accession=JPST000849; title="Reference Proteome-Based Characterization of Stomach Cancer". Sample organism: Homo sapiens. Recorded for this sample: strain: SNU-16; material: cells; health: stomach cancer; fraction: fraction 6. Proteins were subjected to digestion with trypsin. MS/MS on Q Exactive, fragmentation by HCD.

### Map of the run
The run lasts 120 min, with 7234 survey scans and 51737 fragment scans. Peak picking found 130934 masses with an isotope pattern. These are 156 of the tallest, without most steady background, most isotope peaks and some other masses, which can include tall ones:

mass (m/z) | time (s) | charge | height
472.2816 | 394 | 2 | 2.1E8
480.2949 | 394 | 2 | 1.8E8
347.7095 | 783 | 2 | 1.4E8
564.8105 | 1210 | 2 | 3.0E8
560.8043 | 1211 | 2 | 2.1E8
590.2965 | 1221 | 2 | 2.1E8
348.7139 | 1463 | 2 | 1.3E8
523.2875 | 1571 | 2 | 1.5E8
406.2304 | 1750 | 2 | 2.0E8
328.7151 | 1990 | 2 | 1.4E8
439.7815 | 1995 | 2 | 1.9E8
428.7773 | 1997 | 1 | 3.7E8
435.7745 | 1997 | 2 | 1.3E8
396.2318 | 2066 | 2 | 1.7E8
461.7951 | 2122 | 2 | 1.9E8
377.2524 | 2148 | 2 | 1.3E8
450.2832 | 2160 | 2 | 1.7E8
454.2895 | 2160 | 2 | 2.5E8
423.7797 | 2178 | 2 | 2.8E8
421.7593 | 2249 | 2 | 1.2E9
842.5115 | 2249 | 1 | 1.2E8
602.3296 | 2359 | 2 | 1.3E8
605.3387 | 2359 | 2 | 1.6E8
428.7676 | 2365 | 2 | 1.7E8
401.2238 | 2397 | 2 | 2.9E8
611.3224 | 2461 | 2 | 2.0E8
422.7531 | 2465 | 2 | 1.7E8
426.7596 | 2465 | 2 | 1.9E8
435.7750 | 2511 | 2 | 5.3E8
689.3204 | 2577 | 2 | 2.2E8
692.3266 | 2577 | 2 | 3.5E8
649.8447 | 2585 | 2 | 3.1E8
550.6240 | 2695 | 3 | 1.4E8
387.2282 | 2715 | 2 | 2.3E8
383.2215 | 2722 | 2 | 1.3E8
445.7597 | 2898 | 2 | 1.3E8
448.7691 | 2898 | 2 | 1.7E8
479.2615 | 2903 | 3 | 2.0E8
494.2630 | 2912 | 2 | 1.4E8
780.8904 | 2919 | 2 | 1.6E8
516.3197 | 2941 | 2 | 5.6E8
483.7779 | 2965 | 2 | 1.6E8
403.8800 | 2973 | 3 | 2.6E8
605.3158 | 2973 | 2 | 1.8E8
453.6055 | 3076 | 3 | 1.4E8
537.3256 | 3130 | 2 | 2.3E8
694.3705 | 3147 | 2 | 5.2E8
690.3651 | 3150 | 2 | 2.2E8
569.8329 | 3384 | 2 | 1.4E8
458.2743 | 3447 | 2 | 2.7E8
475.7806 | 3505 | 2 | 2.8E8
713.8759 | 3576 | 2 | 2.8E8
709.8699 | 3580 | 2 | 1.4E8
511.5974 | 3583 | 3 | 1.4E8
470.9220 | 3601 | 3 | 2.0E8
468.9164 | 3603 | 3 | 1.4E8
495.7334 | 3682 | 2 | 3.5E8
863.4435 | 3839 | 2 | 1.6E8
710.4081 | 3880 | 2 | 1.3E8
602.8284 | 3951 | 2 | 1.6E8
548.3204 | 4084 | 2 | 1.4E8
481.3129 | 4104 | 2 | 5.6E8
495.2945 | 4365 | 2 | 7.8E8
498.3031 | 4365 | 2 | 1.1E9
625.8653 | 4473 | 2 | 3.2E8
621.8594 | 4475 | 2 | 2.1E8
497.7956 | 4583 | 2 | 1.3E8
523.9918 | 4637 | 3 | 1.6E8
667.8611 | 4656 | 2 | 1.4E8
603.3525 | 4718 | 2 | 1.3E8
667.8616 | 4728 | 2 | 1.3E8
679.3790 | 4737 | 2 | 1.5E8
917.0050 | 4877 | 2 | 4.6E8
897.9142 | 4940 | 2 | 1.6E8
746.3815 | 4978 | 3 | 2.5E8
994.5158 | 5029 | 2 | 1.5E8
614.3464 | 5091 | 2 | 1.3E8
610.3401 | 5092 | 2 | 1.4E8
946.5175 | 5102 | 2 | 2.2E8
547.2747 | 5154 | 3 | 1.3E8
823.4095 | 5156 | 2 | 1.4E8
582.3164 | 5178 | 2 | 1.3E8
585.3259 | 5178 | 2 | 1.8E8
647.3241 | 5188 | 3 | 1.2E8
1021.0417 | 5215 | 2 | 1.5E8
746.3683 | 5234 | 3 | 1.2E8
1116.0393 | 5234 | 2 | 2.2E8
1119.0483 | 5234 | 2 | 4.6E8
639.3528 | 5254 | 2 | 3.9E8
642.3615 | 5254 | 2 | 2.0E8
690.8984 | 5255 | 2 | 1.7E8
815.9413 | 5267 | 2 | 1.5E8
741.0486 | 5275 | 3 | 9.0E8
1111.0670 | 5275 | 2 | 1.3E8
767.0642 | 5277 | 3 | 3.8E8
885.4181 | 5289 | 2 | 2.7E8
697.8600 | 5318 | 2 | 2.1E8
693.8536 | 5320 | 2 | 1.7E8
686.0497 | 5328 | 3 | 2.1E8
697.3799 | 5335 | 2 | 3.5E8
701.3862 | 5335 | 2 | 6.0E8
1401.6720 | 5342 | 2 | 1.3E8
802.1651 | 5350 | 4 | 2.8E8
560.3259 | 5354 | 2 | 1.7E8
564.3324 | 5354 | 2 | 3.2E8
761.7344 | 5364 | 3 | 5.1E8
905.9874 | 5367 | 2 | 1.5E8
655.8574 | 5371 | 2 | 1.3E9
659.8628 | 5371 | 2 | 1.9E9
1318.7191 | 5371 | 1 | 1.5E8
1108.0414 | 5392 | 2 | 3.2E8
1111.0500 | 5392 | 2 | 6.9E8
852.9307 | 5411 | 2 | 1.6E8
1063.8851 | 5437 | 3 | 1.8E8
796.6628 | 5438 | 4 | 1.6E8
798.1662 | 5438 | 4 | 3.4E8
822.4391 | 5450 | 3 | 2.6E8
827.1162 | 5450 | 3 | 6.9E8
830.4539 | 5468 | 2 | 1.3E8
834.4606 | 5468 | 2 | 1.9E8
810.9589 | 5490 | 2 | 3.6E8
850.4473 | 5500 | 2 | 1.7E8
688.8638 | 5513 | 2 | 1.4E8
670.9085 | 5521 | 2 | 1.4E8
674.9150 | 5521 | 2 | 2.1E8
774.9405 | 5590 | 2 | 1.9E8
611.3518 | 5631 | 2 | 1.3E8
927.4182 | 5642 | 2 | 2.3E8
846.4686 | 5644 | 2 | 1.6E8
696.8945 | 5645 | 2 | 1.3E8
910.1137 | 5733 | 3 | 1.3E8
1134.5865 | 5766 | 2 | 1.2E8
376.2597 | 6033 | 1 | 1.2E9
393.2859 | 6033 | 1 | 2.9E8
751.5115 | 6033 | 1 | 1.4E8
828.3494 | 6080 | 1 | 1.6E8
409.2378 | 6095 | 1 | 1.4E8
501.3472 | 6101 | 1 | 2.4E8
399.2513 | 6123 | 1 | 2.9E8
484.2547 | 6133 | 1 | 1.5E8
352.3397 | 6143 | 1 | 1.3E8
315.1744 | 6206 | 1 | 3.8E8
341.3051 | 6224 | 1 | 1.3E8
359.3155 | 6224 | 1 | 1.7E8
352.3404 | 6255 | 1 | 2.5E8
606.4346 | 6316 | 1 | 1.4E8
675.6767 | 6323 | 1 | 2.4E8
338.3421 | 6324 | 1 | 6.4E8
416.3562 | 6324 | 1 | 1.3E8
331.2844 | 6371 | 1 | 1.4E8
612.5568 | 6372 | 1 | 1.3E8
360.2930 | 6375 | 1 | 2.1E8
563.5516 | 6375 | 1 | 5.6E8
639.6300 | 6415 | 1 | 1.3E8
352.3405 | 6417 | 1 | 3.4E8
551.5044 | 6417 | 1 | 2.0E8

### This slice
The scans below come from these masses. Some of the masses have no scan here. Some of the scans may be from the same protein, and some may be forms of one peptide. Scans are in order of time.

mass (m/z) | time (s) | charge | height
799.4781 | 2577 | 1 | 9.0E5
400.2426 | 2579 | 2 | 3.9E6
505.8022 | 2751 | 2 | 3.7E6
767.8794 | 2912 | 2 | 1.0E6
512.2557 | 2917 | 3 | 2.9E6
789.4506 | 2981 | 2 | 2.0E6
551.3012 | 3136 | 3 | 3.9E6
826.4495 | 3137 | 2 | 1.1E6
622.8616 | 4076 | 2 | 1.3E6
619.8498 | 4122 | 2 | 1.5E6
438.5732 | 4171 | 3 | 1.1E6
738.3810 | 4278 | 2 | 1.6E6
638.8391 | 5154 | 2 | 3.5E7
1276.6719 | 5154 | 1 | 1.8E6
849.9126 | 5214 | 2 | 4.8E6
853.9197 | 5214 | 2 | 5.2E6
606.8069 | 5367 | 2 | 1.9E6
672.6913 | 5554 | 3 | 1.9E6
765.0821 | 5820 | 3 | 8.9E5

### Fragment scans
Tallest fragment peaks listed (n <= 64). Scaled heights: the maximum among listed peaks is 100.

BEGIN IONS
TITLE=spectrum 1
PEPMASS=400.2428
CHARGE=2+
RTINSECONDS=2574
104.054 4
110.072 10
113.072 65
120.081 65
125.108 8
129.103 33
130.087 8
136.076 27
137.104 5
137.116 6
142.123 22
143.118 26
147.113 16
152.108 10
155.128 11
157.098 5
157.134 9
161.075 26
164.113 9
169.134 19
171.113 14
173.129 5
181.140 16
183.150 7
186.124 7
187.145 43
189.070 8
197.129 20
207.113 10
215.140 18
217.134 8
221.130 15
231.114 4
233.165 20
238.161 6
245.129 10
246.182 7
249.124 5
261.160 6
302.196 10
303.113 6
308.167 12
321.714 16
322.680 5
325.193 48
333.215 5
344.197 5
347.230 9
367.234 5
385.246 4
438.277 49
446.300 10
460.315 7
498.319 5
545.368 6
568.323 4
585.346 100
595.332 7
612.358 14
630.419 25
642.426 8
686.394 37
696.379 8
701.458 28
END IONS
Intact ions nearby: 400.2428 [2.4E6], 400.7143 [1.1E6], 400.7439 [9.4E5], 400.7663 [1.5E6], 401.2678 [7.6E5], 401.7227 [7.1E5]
Candidates, best first:
  LTFISGR[+6.0201]	99%
From: Signal peptidase complex subunit 2 (SPCS2, Q15005)
What each peak is: {"181.140": "y1 +R[+6.0201]", "238.161": "y2 +G", "325.193": "y3 +S", "438.277": "y4 +I", "585.346": "y5 +F", "686.394": "y6 +T", "215.140": "b2 +LT", "164.113": "y1-NH3", "308.167": "y3-NH3", "568.323": "y5-NH3", "197.129": "b2-H2O", "344.197": "b3-H2O", "187.145": "a2", "221.130": "TF-CO internal", "231.114": "TF-H2O internal", "233.165": "FI-CO internal", "249.124": "TF internal", "261.160": "FI internal", "120.081": "F immonium"}

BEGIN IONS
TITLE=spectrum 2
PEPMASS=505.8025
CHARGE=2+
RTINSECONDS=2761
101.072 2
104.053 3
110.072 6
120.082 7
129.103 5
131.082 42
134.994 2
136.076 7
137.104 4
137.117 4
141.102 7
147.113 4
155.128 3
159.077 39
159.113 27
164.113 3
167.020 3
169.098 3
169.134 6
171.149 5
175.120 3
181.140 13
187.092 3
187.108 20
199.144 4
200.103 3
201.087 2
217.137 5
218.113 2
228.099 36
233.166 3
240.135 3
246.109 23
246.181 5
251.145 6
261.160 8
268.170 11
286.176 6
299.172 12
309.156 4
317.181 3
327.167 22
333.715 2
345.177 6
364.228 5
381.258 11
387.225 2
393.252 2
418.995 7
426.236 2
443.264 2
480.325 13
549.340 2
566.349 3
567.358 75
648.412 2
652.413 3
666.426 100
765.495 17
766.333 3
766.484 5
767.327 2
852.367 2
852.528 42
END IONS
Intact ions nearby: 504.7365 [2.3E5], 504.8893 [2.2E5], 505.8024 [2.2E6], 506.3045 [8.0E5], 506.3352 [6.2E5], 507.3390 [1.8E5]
Candidates, best first:
  SASVVSVISR[+6.0201]	99%
From: Dolichyl-diphosphooligosaccharide--protein glycosyltransferase subunit DAD1 (DAD1, P61803)
What each peak is: {"181.140": "y1 +R[+6.0201]", "268.170": "y2 +S", "381.258": "y3 +I", "480.325": "y4 +V", "567.358": "y5 +S", "666.426": "y6 +V", "333.715": "y6++", "765.495": "y7 +V", "852.528": "y8 +S", "159.077": "b2 +SA", "246.109": "b3 +S", "345.177": "b4 +V", "164.113": "y1-NH3", "251.145": "y2-NH3", "364.228": "y3-NH3", "648.412": "y6-H2O", "228.099": "b3-H2O", "327.167": "b4-H2O", "426.236": "b5-H2O", "131.082": "a2", "218.113": "a3", "317.181": "a4", "159.113": "SV-CO internal", "169.098": "SV-H2O internal", "171.149": "VV-CO internal", "187.108": "SV internal", "199.144": "VV internal", "286.176": "SVV internal", "387.225": "SVIS internal"}

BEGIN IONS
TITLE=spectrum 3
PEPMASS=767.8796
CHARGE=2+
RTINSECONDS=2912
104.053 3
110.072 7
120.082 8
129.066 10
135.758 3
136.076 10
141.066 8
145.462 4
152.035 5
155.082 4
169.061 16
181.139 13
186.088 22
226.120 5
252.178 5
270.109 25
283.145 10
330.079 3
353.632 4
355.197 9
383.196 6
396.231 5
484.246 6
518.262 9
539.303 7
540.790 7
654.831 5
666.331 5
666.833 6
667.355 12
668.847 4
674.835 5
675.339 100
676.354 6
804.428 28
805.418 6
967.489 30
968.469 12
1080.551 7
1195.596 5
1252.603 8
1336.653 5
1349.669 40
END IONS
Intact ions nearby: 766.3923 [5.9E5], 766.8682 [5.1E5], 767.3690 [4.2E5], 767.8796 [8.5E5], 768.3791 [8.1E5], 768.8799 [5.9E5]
Candidates, best first:
  GQPGDIYHQTWAR[+6.0201]	99%
From: Lysosomal acid glucosylceramidase (GBA1, P04062)
What each peak is: {"181.139": "y1 +R[+6.0201]", "252.178": "y2 +A", "539.303": "y4 +TW", "667.355": "y5 +Q", "804.428": "y6 +H", "967.489": "y7 +Y", "484.246": "y7++", "1080.551": "y8 +I", "540.790": "y8++", "1195.596": "y9 +D", "1252.603": "y10 +G", "1349.669": "y11 +P", "675.339": "y11++", "186.088": "b2 +GQ", "283.145": "b3 +P", "666.331": "y11-H2O++", "666.833": "y11-NH3++", "169.061": "b2-NH3", "155.082": "PG internal", "226.120": "QP internal", "270.109": "PGD internal", "383.196": "PGDI internal", "110.072": "H immonium", "136.076": "Y immonium"}

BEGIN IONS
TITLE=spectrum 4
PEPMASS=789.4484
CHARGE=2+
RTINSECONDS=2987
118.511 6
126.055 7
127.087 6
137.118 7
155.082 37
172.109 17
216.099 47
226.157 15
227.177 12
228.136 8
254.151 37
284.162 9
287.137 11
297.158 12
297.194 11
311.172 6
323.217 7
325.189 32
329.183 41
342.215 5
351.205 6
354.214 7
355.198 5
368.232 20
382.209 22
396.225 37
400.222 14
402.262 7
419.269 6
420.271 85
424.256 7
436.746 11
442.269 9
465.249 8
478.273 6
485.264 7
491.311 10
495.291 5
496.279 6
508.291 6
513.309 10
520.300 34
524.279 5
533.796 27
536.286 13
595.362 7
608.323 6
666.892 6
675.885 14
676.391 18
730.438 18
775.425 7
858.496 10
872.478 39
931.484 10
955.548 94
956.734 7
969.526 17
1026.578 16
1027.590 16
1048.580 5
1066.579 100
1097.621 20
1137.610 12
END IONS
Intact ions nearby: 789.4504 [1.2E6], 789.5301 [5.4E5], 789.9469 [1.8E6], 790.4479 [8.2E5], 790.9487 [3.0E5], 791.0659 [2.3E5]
Candidates, best first:
  AGVPGVAAPGAPAAAPPAK[+8.0142]	99%
From: Serine/threonine-protein kinase PLK1 (PLK1, P53350)
What each peak is: {"323.217": "y3 +PAK[+8.0142]", "420.271": "y4 +P", "491.311": "y5 +A", "730.438": "y8 +PAA", "858.496": "y10 +GA", "955.548": "y11 +P", "478.273": "y11++", "1026.578": "y12 +A", "1097.621": "y13 +A", "675.885": "y16++ +PGV", "228.136": "b3 +AGV", "325.189": "b4 +P", "382.209": "b5 +G", "137.118": "y1-H2O", "402.262": "y4-H2O", "297.194": "a4", "354.214": "a5", "254.151": "GVP internal", "297.158": "AAPG internal", "311.172": "GVPG internal", "396.225": "PGVAA internal", "465.249": "PGAPAA internal", "676.391": "y16++ iso1", "1027.590": "y12 iso1"}

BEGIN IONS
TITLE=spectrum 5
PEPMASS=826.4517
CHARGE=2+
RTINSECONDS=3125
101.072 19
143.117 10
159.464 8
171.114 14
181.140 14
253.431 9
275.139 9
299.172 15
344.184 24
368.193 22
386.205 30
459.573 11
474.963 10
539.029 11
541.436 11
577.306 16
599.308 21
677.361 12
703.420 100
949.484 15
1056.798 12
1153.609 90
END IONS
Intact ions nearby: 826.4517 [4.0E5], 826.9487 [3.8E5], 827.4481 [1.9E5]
Candidates, best first:
  GLQSLPTHDPSPLQR[+6.0201]	90%
From: Receptor tyrosine-protein kinase erbB-2 (ERBB2, P04626)
What each peak is: {"181.140": "y1 +R[+6.0201]", "703.420": "y6", "1153.609": "y10", "577.306": "y10++", "677.361": "y12++ +SL", "171.114": "b2 +GL", "299.172": "b3 +Q", "386.205": "b4 +S", "949.484": "b9", "368.193": "b4-H2O", "143.117": "a2", "101.072": "Q immonium"}

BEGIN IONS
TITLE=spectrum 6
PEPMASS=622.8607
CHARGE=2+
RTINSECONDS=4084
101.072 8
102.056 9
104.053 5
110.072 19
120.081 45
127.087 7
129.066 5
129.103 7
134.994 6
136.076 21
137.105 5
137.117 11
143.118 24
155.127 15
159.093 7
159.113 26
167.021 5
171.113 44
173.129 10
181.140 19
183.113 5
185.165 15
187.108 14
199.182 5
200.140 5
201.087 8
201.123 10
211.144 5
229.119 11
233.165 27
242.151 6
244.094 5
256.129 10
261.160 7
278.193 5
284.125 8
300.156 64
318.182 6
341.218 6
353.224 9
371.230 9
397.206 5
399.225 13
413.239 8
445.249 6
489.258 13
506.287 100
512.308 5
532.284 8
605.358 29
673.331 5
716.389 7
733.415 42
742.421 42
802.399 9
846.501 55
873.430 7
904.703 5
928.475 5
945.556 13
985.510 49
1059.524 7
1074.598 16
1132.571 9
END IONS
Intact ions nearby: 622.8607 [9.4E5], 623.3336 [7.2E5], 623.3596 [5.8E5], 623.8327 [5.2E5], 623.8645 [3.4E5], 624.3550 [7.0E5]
Candidates, best first:
  VAEVLQVPPMR[+6.0201]	99%
From: NADH dehydrogenase [ubiquinone] flavoprotein 2, mitochondrial (NDUFV2, P19404)
What each peak is: {"181.140": "y1 +R[+6.0201]", "506.287": "y4 +PPM", "605.358": "y5 +V", "733.415": "y6 +Q", "846.501": "y7 +L", "171.113": "b2 +VA", "300.156": "b3 +E", "399.225": "b4 +V", "512.308": "b5 +L", "489.258": "y4-NH3", "716.389": "y6-NH3", "143.118": "a2", "371.230": "a4", "201.087": "AE internal", "201.123": "EV-CO internal", "229.119": "EV internal", "242.151": "LQ internal", "341.218": "VLQ internal", "413.239": "AEVL internal", "101.072": "Q immonium", "102.056": "E immonium", "104.053": "M immonium"}

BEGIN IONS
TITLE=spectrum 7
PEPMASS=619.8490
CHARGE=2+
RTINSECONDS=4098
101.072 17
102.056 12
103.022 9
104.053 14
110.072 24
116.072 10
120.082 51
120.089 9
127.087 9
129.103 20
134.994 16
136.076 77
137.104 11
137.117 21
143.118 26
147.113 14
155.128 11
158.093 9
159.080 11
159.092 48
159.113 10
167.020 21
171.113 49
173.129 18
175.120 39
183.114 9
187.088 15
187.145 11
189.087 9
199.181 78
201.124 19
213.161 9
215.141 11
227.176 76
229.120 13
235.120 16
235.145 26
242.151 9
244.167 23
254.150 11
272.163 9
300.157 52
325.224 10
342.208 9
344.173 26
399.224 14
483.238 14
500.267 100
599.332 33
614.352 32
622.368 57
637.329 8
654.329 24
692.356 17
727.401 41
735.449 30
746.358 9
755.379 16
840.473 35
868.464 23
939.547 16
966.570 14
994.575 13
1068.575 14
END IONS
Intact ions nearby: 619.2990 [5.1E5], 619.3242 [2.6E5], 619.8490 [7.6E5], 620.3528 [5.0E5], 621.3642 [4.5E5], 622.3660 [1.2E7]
Against scan 6, this peptide measures about 6.02 Da lighter. Recurring here: scan 6's b2, b3 and b4. Moved by the same mass: that scan's y1 to 175.120, y4 to 500.267, y5 to 599.332, y6 to 727.401, y7 to 840.473.
Candidates, best first:
  VAEVLQVPPMR	99%
From: NADH dehydrogenase [ubiquinone] flavoprotein 2, mitochondrial (NDUFV2, P19404)
What each peak is: {"175.120": "y1 +R", "500.267": "y4 +PPM", "599.332": "y5 +V", "727.401": "y6 +Q", "840.473": "y7 +L", "939.547": "y8 +V", "1068.575": "y9 +E", "171.113": "b2 +VA", "300.157": "b3 +E", "399.224": "b4 +V", "158.093": "y1-NH3", "483.238": "y4-NH3", "143.118": "a2", "272.163": "a3", "101.072": "Q immonium", "102.056": "E immonium", "104.053": "M immonium"}

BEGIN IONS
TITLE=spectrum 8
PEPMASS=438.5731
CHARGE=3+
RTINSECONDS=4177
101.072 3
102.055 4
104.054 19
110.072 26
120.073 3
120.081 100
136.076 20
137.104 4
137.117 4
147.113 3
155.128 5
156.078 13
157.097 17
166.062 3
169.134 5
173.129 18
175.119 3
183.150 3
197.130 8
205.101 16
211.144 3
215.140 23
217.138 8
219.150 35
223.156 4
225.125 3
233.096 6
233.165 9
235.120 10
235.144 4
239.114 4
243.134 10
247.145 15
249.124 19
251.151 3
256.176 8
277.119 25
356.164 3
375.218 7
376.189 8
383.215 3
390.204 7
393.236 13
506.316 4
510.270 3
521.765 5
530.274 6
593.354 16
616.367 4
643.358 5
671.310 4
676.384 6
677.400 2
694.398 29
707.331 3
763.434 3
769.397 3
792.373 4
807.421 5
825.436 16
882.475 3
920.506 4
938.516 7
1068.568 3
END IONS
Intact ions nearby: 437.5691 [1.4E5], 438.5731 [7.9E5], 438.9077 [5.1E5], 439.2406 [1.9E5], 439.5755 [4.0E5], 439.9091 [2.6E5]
Candidates, best first:
  VFELMTSLHTK[+8.0142]	99%
From: Proteasome activator complex subunit 1 (PSME1, Q06323)
What each peak is: {"155.128": "y1 +K[+8.0142]", "256.176": "y2 +T", "393.236": "y3 +H", "506.316": "y4 +L", "593.354": "y5 +S", "694.398": "y6 +T", "825.436": "y7 +M", "938.516": "y8 +L", "247.145": "b2 +VF", "376.189": "b3 +E", "137.117": "y1-H2O", "375.218": "y3-H2O", "676.384": "y6-H2O", "807.421": "y7-H2O", "920.506": "y8-H2O", "219.150": "a2", "205.101": "MT-CO internal", "215.140": "EL-CO internal", "223.156": "LH-CO internal", "225.125": "EL-H2O internal", "233.096": "MT internal", "239.114": "HT internal", "243.134": "EL internal", "249.124": "FE-CO internal", "251.151": "LH internal", "277.119": "FE internal", "390.204": "FEL internal", "102.055": "E immonium", "104.054": "M immonium", "110.072": "H immonium", "120.081": "F immonium"}

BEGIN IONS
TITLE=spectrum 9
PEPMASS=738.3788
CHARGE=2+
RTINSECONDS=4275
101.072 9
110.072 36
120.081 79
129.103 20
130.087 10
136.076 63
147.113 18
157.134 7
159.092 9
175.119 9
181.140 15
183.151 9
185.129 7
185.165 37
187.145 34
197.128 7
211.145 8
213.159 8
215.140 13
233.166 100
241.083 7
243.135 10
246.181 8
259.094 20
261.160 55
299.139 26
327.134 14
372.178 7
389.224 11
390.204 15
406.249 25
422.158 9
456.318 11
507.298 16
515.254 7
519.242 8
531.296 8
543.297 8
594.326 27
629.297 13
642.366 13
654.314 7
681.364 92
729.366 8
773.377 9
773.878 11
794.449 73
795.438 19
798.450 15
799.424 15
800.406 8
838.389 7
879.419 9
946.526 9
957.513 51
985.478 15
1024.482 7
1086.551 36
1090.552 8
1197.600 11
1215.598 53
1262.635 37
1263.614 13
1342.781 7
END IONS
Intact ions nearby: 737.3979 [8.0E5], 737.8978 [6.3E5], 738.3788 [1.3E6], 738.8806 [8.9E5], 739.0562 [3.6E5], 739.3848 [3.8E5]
Candidates, best first:
  FLEEYLSSTPQR[+6.0201]	99%
From: Dolichyl-diphosphooligosaccharide--protein glycosyltransferase subunit DAD1 (DAD1, P61803)
What each peak is: {"181.140": "y1 +R[+6.0201]", "406.249": "y3 +PQ", "507.298": "y4 +T", "594.326": "y5 +S", "681.364": "y6 +S", "794.449": "y7 +L", "957.513": "y8 +Y", "1086.551": "y9 +E", "1215.598": "y10 +E", "261.160": "b2 +FL", "390.204": "b3 +E", "519.242": "b4 +E", "389.224": "y3-NH3", "233.166": "a2", "729.366": "parent-H2O++", "215.140": "LE-CO internal", "241.083": "EE-H2O internal", "243.135": "LE internal", "259.094": "EE internal", "372.178": "LEE internal", "422.158": "EEY internal", "101.072": "Q immonium", "120.081": "F immonium", "136.076": "Y immonium"}

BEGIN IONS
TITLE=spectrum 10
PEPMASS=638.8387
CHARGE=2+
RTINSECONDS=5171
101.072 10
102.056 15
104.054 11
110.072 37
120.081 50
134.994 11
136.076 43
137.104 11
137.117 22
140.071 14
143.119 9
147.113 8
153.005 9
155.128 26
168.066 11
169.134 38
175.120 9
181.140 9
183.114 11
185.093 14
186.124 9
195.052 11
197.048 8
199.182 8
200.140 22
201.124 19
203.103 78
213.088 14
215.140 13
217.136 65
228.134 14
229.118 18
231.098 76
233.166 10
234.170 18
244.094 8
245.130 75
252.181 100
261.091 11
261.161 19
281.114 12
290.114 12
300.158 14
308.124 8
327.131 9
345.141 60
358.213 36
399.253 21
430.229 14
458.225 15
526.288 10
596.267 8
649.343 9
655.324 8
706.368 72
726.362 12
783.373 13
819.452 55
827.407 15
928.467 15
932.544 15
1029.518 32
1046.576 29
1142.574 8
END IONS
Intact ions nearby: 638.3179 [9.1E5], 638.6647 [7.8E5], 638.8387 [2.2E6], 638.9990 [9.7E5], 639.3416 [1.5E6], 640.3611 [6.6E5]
Candidates, best first:
  TENLLGSYFPK[+8.0142]	99%
From: Proteasome activator complex subunit 1 (PSME1, Q06323)
What each peak is: {"155.128": "y1 +K[+8.0142]", "252.181": "y2 +P", "399.253": "y3 +F", "649.343": "y5 +SY", "706.368": "y6 +G", "819.452": "y7 +L", "932.544": "y8 +L", "1046.576": "y9 +N", "231.098": "b2 +TE", "345.141": "b3 +N", "458.225": "b4 +L", "137.117": "y1-H2O", "234.170": "y2-H2O", "213.088": "b2-H2O", "327.131": "b3-H2O", "203.103": "a2", "430.229": "a4", "200.140": "NL-CO internal", "217.136": "FP-CO internal", "228.134": "NL internal", "244.094": "EN internal", "245.130": "FP internal", "290.114": "GSY-H2O internal", "308.124": "GSY internal", "102.056": "E immonium", "120.081": "F immonium", "136.076": "Y immonium"}

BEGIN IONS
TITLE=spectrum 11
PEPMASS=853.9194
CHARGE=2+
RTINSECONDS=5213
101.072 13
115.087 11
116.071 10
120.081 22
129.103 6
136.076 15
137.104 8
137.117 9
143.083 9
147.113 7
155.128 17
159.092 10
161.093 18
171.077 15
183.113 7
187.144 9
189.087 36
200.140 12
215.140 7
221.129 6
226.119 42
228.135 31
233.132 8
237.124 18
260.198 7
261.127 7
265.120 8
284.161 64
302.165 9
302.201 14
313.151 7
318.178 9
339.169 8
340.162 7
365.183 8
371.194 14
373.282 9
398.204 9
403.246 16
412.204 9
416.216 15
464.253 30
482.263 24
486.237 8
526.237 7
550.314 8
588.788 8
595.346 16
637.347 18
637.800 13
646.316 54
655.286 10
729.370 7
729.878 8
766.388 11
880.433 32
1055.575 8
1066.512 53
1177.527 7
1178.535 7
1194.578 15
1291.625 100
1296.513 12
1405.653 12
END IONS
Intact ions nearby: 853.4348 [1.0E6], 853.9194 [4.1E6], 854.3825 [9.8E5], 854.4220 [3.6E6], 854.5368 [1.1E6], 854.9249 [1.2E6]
Candidates, best first:
  STLNPQWNESFTFK[+8.0142]	99%
From: Protein kinase C alpha type (PRKCA, P17252)
What each peak is: {"155.128": "y1 +K[+8.0142]", "302.201": "y2 +F", "403.246": "y3 +T", "550.314": "y4 +F", "637.347": "y5 +S", "766.388": "y6 +E", "880.433": "y7 +N", "1066.512": "y8 +W", "1194.578": "y9 +Q", "1291.625": "y10 +P", "646.316": "y10++", "189.087": "b2 +ST", "416.216": "b4 +LN", "1405.653": "b12", "137.117": "y1-H2O", "588.788": "y9-H2O++", "637.800": "y10-NH3++", "171.077": "b2-H2O", "284.161": "b3-H2O", "398.204": "b4-H2O", "161.093": "a2", "187.144": "TL-CO internal", "200.140": "LN-CO internal", "215.140": "TL internal", "226.119": "PQ internal", "228.135": "LN internal", "340.162": "NPQ internal", "655.286": "PQWNE internal", "101.072": "Q immonium", "120.081": "F immonium", "159.092": "W immonium"}

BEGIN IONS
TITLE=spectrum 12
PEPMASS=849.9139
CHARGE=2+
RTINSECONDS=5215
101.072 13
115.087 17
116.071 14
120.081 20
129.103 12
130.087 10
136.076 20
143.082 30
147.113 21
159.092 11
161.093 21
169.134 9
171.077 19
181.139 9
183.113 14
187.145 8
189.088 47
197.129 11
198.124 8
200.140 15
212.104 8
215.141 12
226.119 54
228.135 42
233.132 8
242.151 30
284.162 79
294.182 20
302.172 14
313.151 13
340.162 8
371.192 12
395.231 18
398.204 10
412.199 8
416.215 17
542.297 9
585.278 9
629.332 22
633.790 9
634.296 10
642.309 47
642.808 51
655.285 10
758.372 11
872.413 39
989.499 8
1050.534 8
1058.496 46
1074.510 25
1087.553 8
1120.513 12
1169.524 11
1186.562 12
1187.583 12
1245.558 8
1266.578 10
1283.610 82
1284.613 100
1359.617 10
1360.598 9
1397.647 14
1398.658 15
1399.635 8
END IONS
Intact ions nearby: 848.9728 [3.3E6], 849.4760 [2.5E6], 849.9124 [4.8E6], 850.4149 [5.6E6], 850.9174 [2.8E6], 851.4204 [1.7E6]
Compared with scan 11, the neutral mass is about 8.01 Da lighter. Recurring here: scan 11's b2 and b4. Moved by the same mass: scan 11's y1 to 147.113, y2 to 294.182, y3 to 395.231, y4 to 542.297, y5 to 629.332.
Candidates, best first:
  STLNPQWNESFTFK	99%
From: Protein kinase C alpha type (PRKCA, P17252)
What each peak is: {"147.113": "y1 +K", "294.182": "y2 +F", "395.231": "y3 +T", "542.297": "y4 +F", "629.332": "y5 +S", "758.372": "y6 +E", "872.413": "y7 +N", "1058.496": "y8 +W", "1186.562": "y9 +Q", "1283.610": "y10 +P", "642.309": "y10++", "1397.647": "y11 +N", "189.088": "b2 +ST", "302.172": "b3 +L", "416.215": "b4 +N", "129.103": "y1-H2O", "130.087": "y1-NH3", "1169.524": "y9-NH3", "1266.578": "y10-NH3", "633.790": "y10-NH3++", "171.077": "b2-H2O", "284.162": "b3-H2O", "398.204": "b4-H2O", "161.093": "a2", "187.145": "TL-CO internal", "197.129": "TL-H2O internal", "198.124": "PQ-CO internal", "200.140": "LN-CO internal", "212.104": "NP internal", "215.141": "TL internal", "226.119": "PQ internal", "228.135": "LN internal", "340.162": "NPQ internal", "412.199": "PQW internal", "655.285": "PQWNE internal", "101.072": "Q immonium", "120.081": "F immonium", "159.092": "W immonium", "634.296": "y10-NH3++ iso1", "642.808": "y10++ iso1", "1284.613": "y10 iso1", "1398.658": "y11 iso1"}

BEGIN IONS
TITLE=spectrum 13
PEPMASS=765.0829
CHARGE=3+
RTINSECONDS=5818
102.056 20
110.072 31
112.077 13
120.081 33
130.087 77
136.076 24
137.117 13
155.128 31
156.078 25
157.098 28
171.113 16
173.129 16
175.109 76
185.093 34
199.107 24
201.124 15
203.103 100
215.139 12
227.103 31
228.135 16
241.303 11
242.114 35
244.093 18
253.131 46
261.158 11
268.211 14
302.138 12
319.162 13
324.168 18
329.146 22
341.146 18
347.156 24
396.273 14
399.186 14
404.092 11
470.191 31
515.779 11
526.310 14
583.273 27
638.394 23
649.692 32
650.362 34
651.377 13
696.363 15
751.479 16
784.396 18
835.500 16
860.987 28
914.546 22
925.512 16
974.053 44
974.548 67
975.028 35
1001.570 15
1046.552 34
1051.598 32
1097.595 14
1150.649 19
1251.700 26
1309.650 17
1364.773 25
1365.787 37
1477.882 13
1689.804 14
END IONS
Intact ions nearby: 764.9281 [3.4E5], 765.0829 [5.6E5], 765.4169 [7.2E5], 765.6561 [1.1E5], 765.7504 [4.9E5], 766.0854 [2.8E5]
Candidates, best first:
  TTGSPENEILTVHYLLEQIK[+8.0142]	99%
From: Endoplasmic reticulum metallopeptidase 1 (ERMP1, Q7Z2K6)
What each peak is: {"155.128": "y1 +K[+8.0142]", "268.211": "y2 +I", "396.273": "y3 +Q", "638.394": "y5 +LE", "751.479": "y6 +L", "914.546": "y7 +Y", "1051.598": "y8 +H", "526.310": "y8++", "1150.649": "y9 +V", "1251.700": "y10 +T", "1477.882": "y12 +IL", "860.987": "y14++ +NE", "925.512": "y15++ +E", "974.053": "y16++ +P", "203.103": "b2 +TT", "347.156": "b4 +GS", "137.117": "y1-H2O", "185.093": "b2-H2O", "242.114": "b3-H2O", "329.146": "b4-H2O", "175.109": "a2", "319.162": "a4", "173.129": "TV-CO internal", "199.107": "PE-CO internal", "201.124": "TV internal", "215.139": "LT internal", "227.103": "PE internal", "244.093": "EN internal", "341.146": "PEN internal", "470.191": "PENE internal", "583.273": "PENEI internal", "102.056": "E immonium", "110.072": "H immonium", "136.076": "Y immonium", "974.548": "y16++ iso1"}

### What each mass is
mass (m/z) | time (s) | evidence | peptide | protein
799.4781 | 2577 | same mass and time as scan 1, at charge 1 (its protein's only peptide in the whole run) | LTFISGR[+6.0201] | SPCS2 (rests on one peptide)
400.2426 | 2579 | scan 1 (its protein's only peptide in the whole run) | LTFISGR[+6.0201] | SPCS2 (rests on one peptide)
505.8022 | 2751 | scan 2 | SASVVSVISR[+6.0201] | DAD1
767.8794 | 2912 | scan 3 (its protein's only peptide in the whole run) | GQPGDIYHQTWAR[+6.0201] | GBA1 (rests on one peptide)
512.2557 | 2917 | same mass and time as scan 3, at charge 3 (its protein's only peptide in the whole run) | GQPGDIYHQTWAR[+6.0201] | GBA1 (rests on one peptide)
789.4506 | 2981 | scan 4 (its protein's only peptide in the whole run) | AGVPGVAAPGAPAAAPPAK[+8.0142] | PLK1 (rests on one peptide)
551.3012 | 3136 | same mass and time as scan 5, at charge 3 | GLQSLPTHDPSPLQR[+6.0201] | ERBB2
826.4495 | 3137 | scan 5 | GLQSLPTHDPSPLQR[+6.0201] | ERBB2
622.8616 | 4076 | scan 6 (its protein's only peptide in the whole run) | VAEVLQVPPMR[+6.0201] | NDUFV2 (rests on one peptide)
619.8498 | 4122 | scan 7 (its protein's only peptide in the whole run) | VAEVLQVPPMR | NDUFV2 (rests on one peptide)
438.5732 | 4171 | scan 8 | VFELMTSLHTK[+8.0142] | PSME1
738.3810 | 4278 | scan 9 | FLEEYLSSTPQR[+6.0201] | DAD1
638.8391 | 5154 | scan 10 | TENLLGSYFPK[+8.0142] | PSME1
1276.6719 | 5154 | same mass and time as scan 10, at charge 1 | TENLLGSYFPK[+8.0142] | PSME1
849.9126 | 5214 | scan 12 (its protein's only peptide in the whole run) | STLNPQWNESFTFK | PRKCA (rests on one peptide)
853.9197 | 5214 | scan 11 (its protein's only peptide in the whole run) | STLNPQWNESFTFK[+8.0142] | PRKCA (rests on one peptide)
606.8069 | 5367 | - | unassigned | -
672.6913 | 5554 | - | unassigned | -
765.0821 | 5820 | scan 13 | TTGSPENEILTVHYLLEQIK[+8.0142] | ERMP1

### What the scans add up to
- Scans 2 and 9: 2 peptides of Dolichyl-diphosphooligosaccharide--protein glycosyltransferase subunit DAD1 (DAD1, P61803). These scans cover residues 2-23 of its 113 residues.
- Scans 8 and 10: 2 peptides of Proteasome activator complex subunit 1 (PSME1, Q06323). These scans cover residues 25-35 and 156-166 of its 249 residues.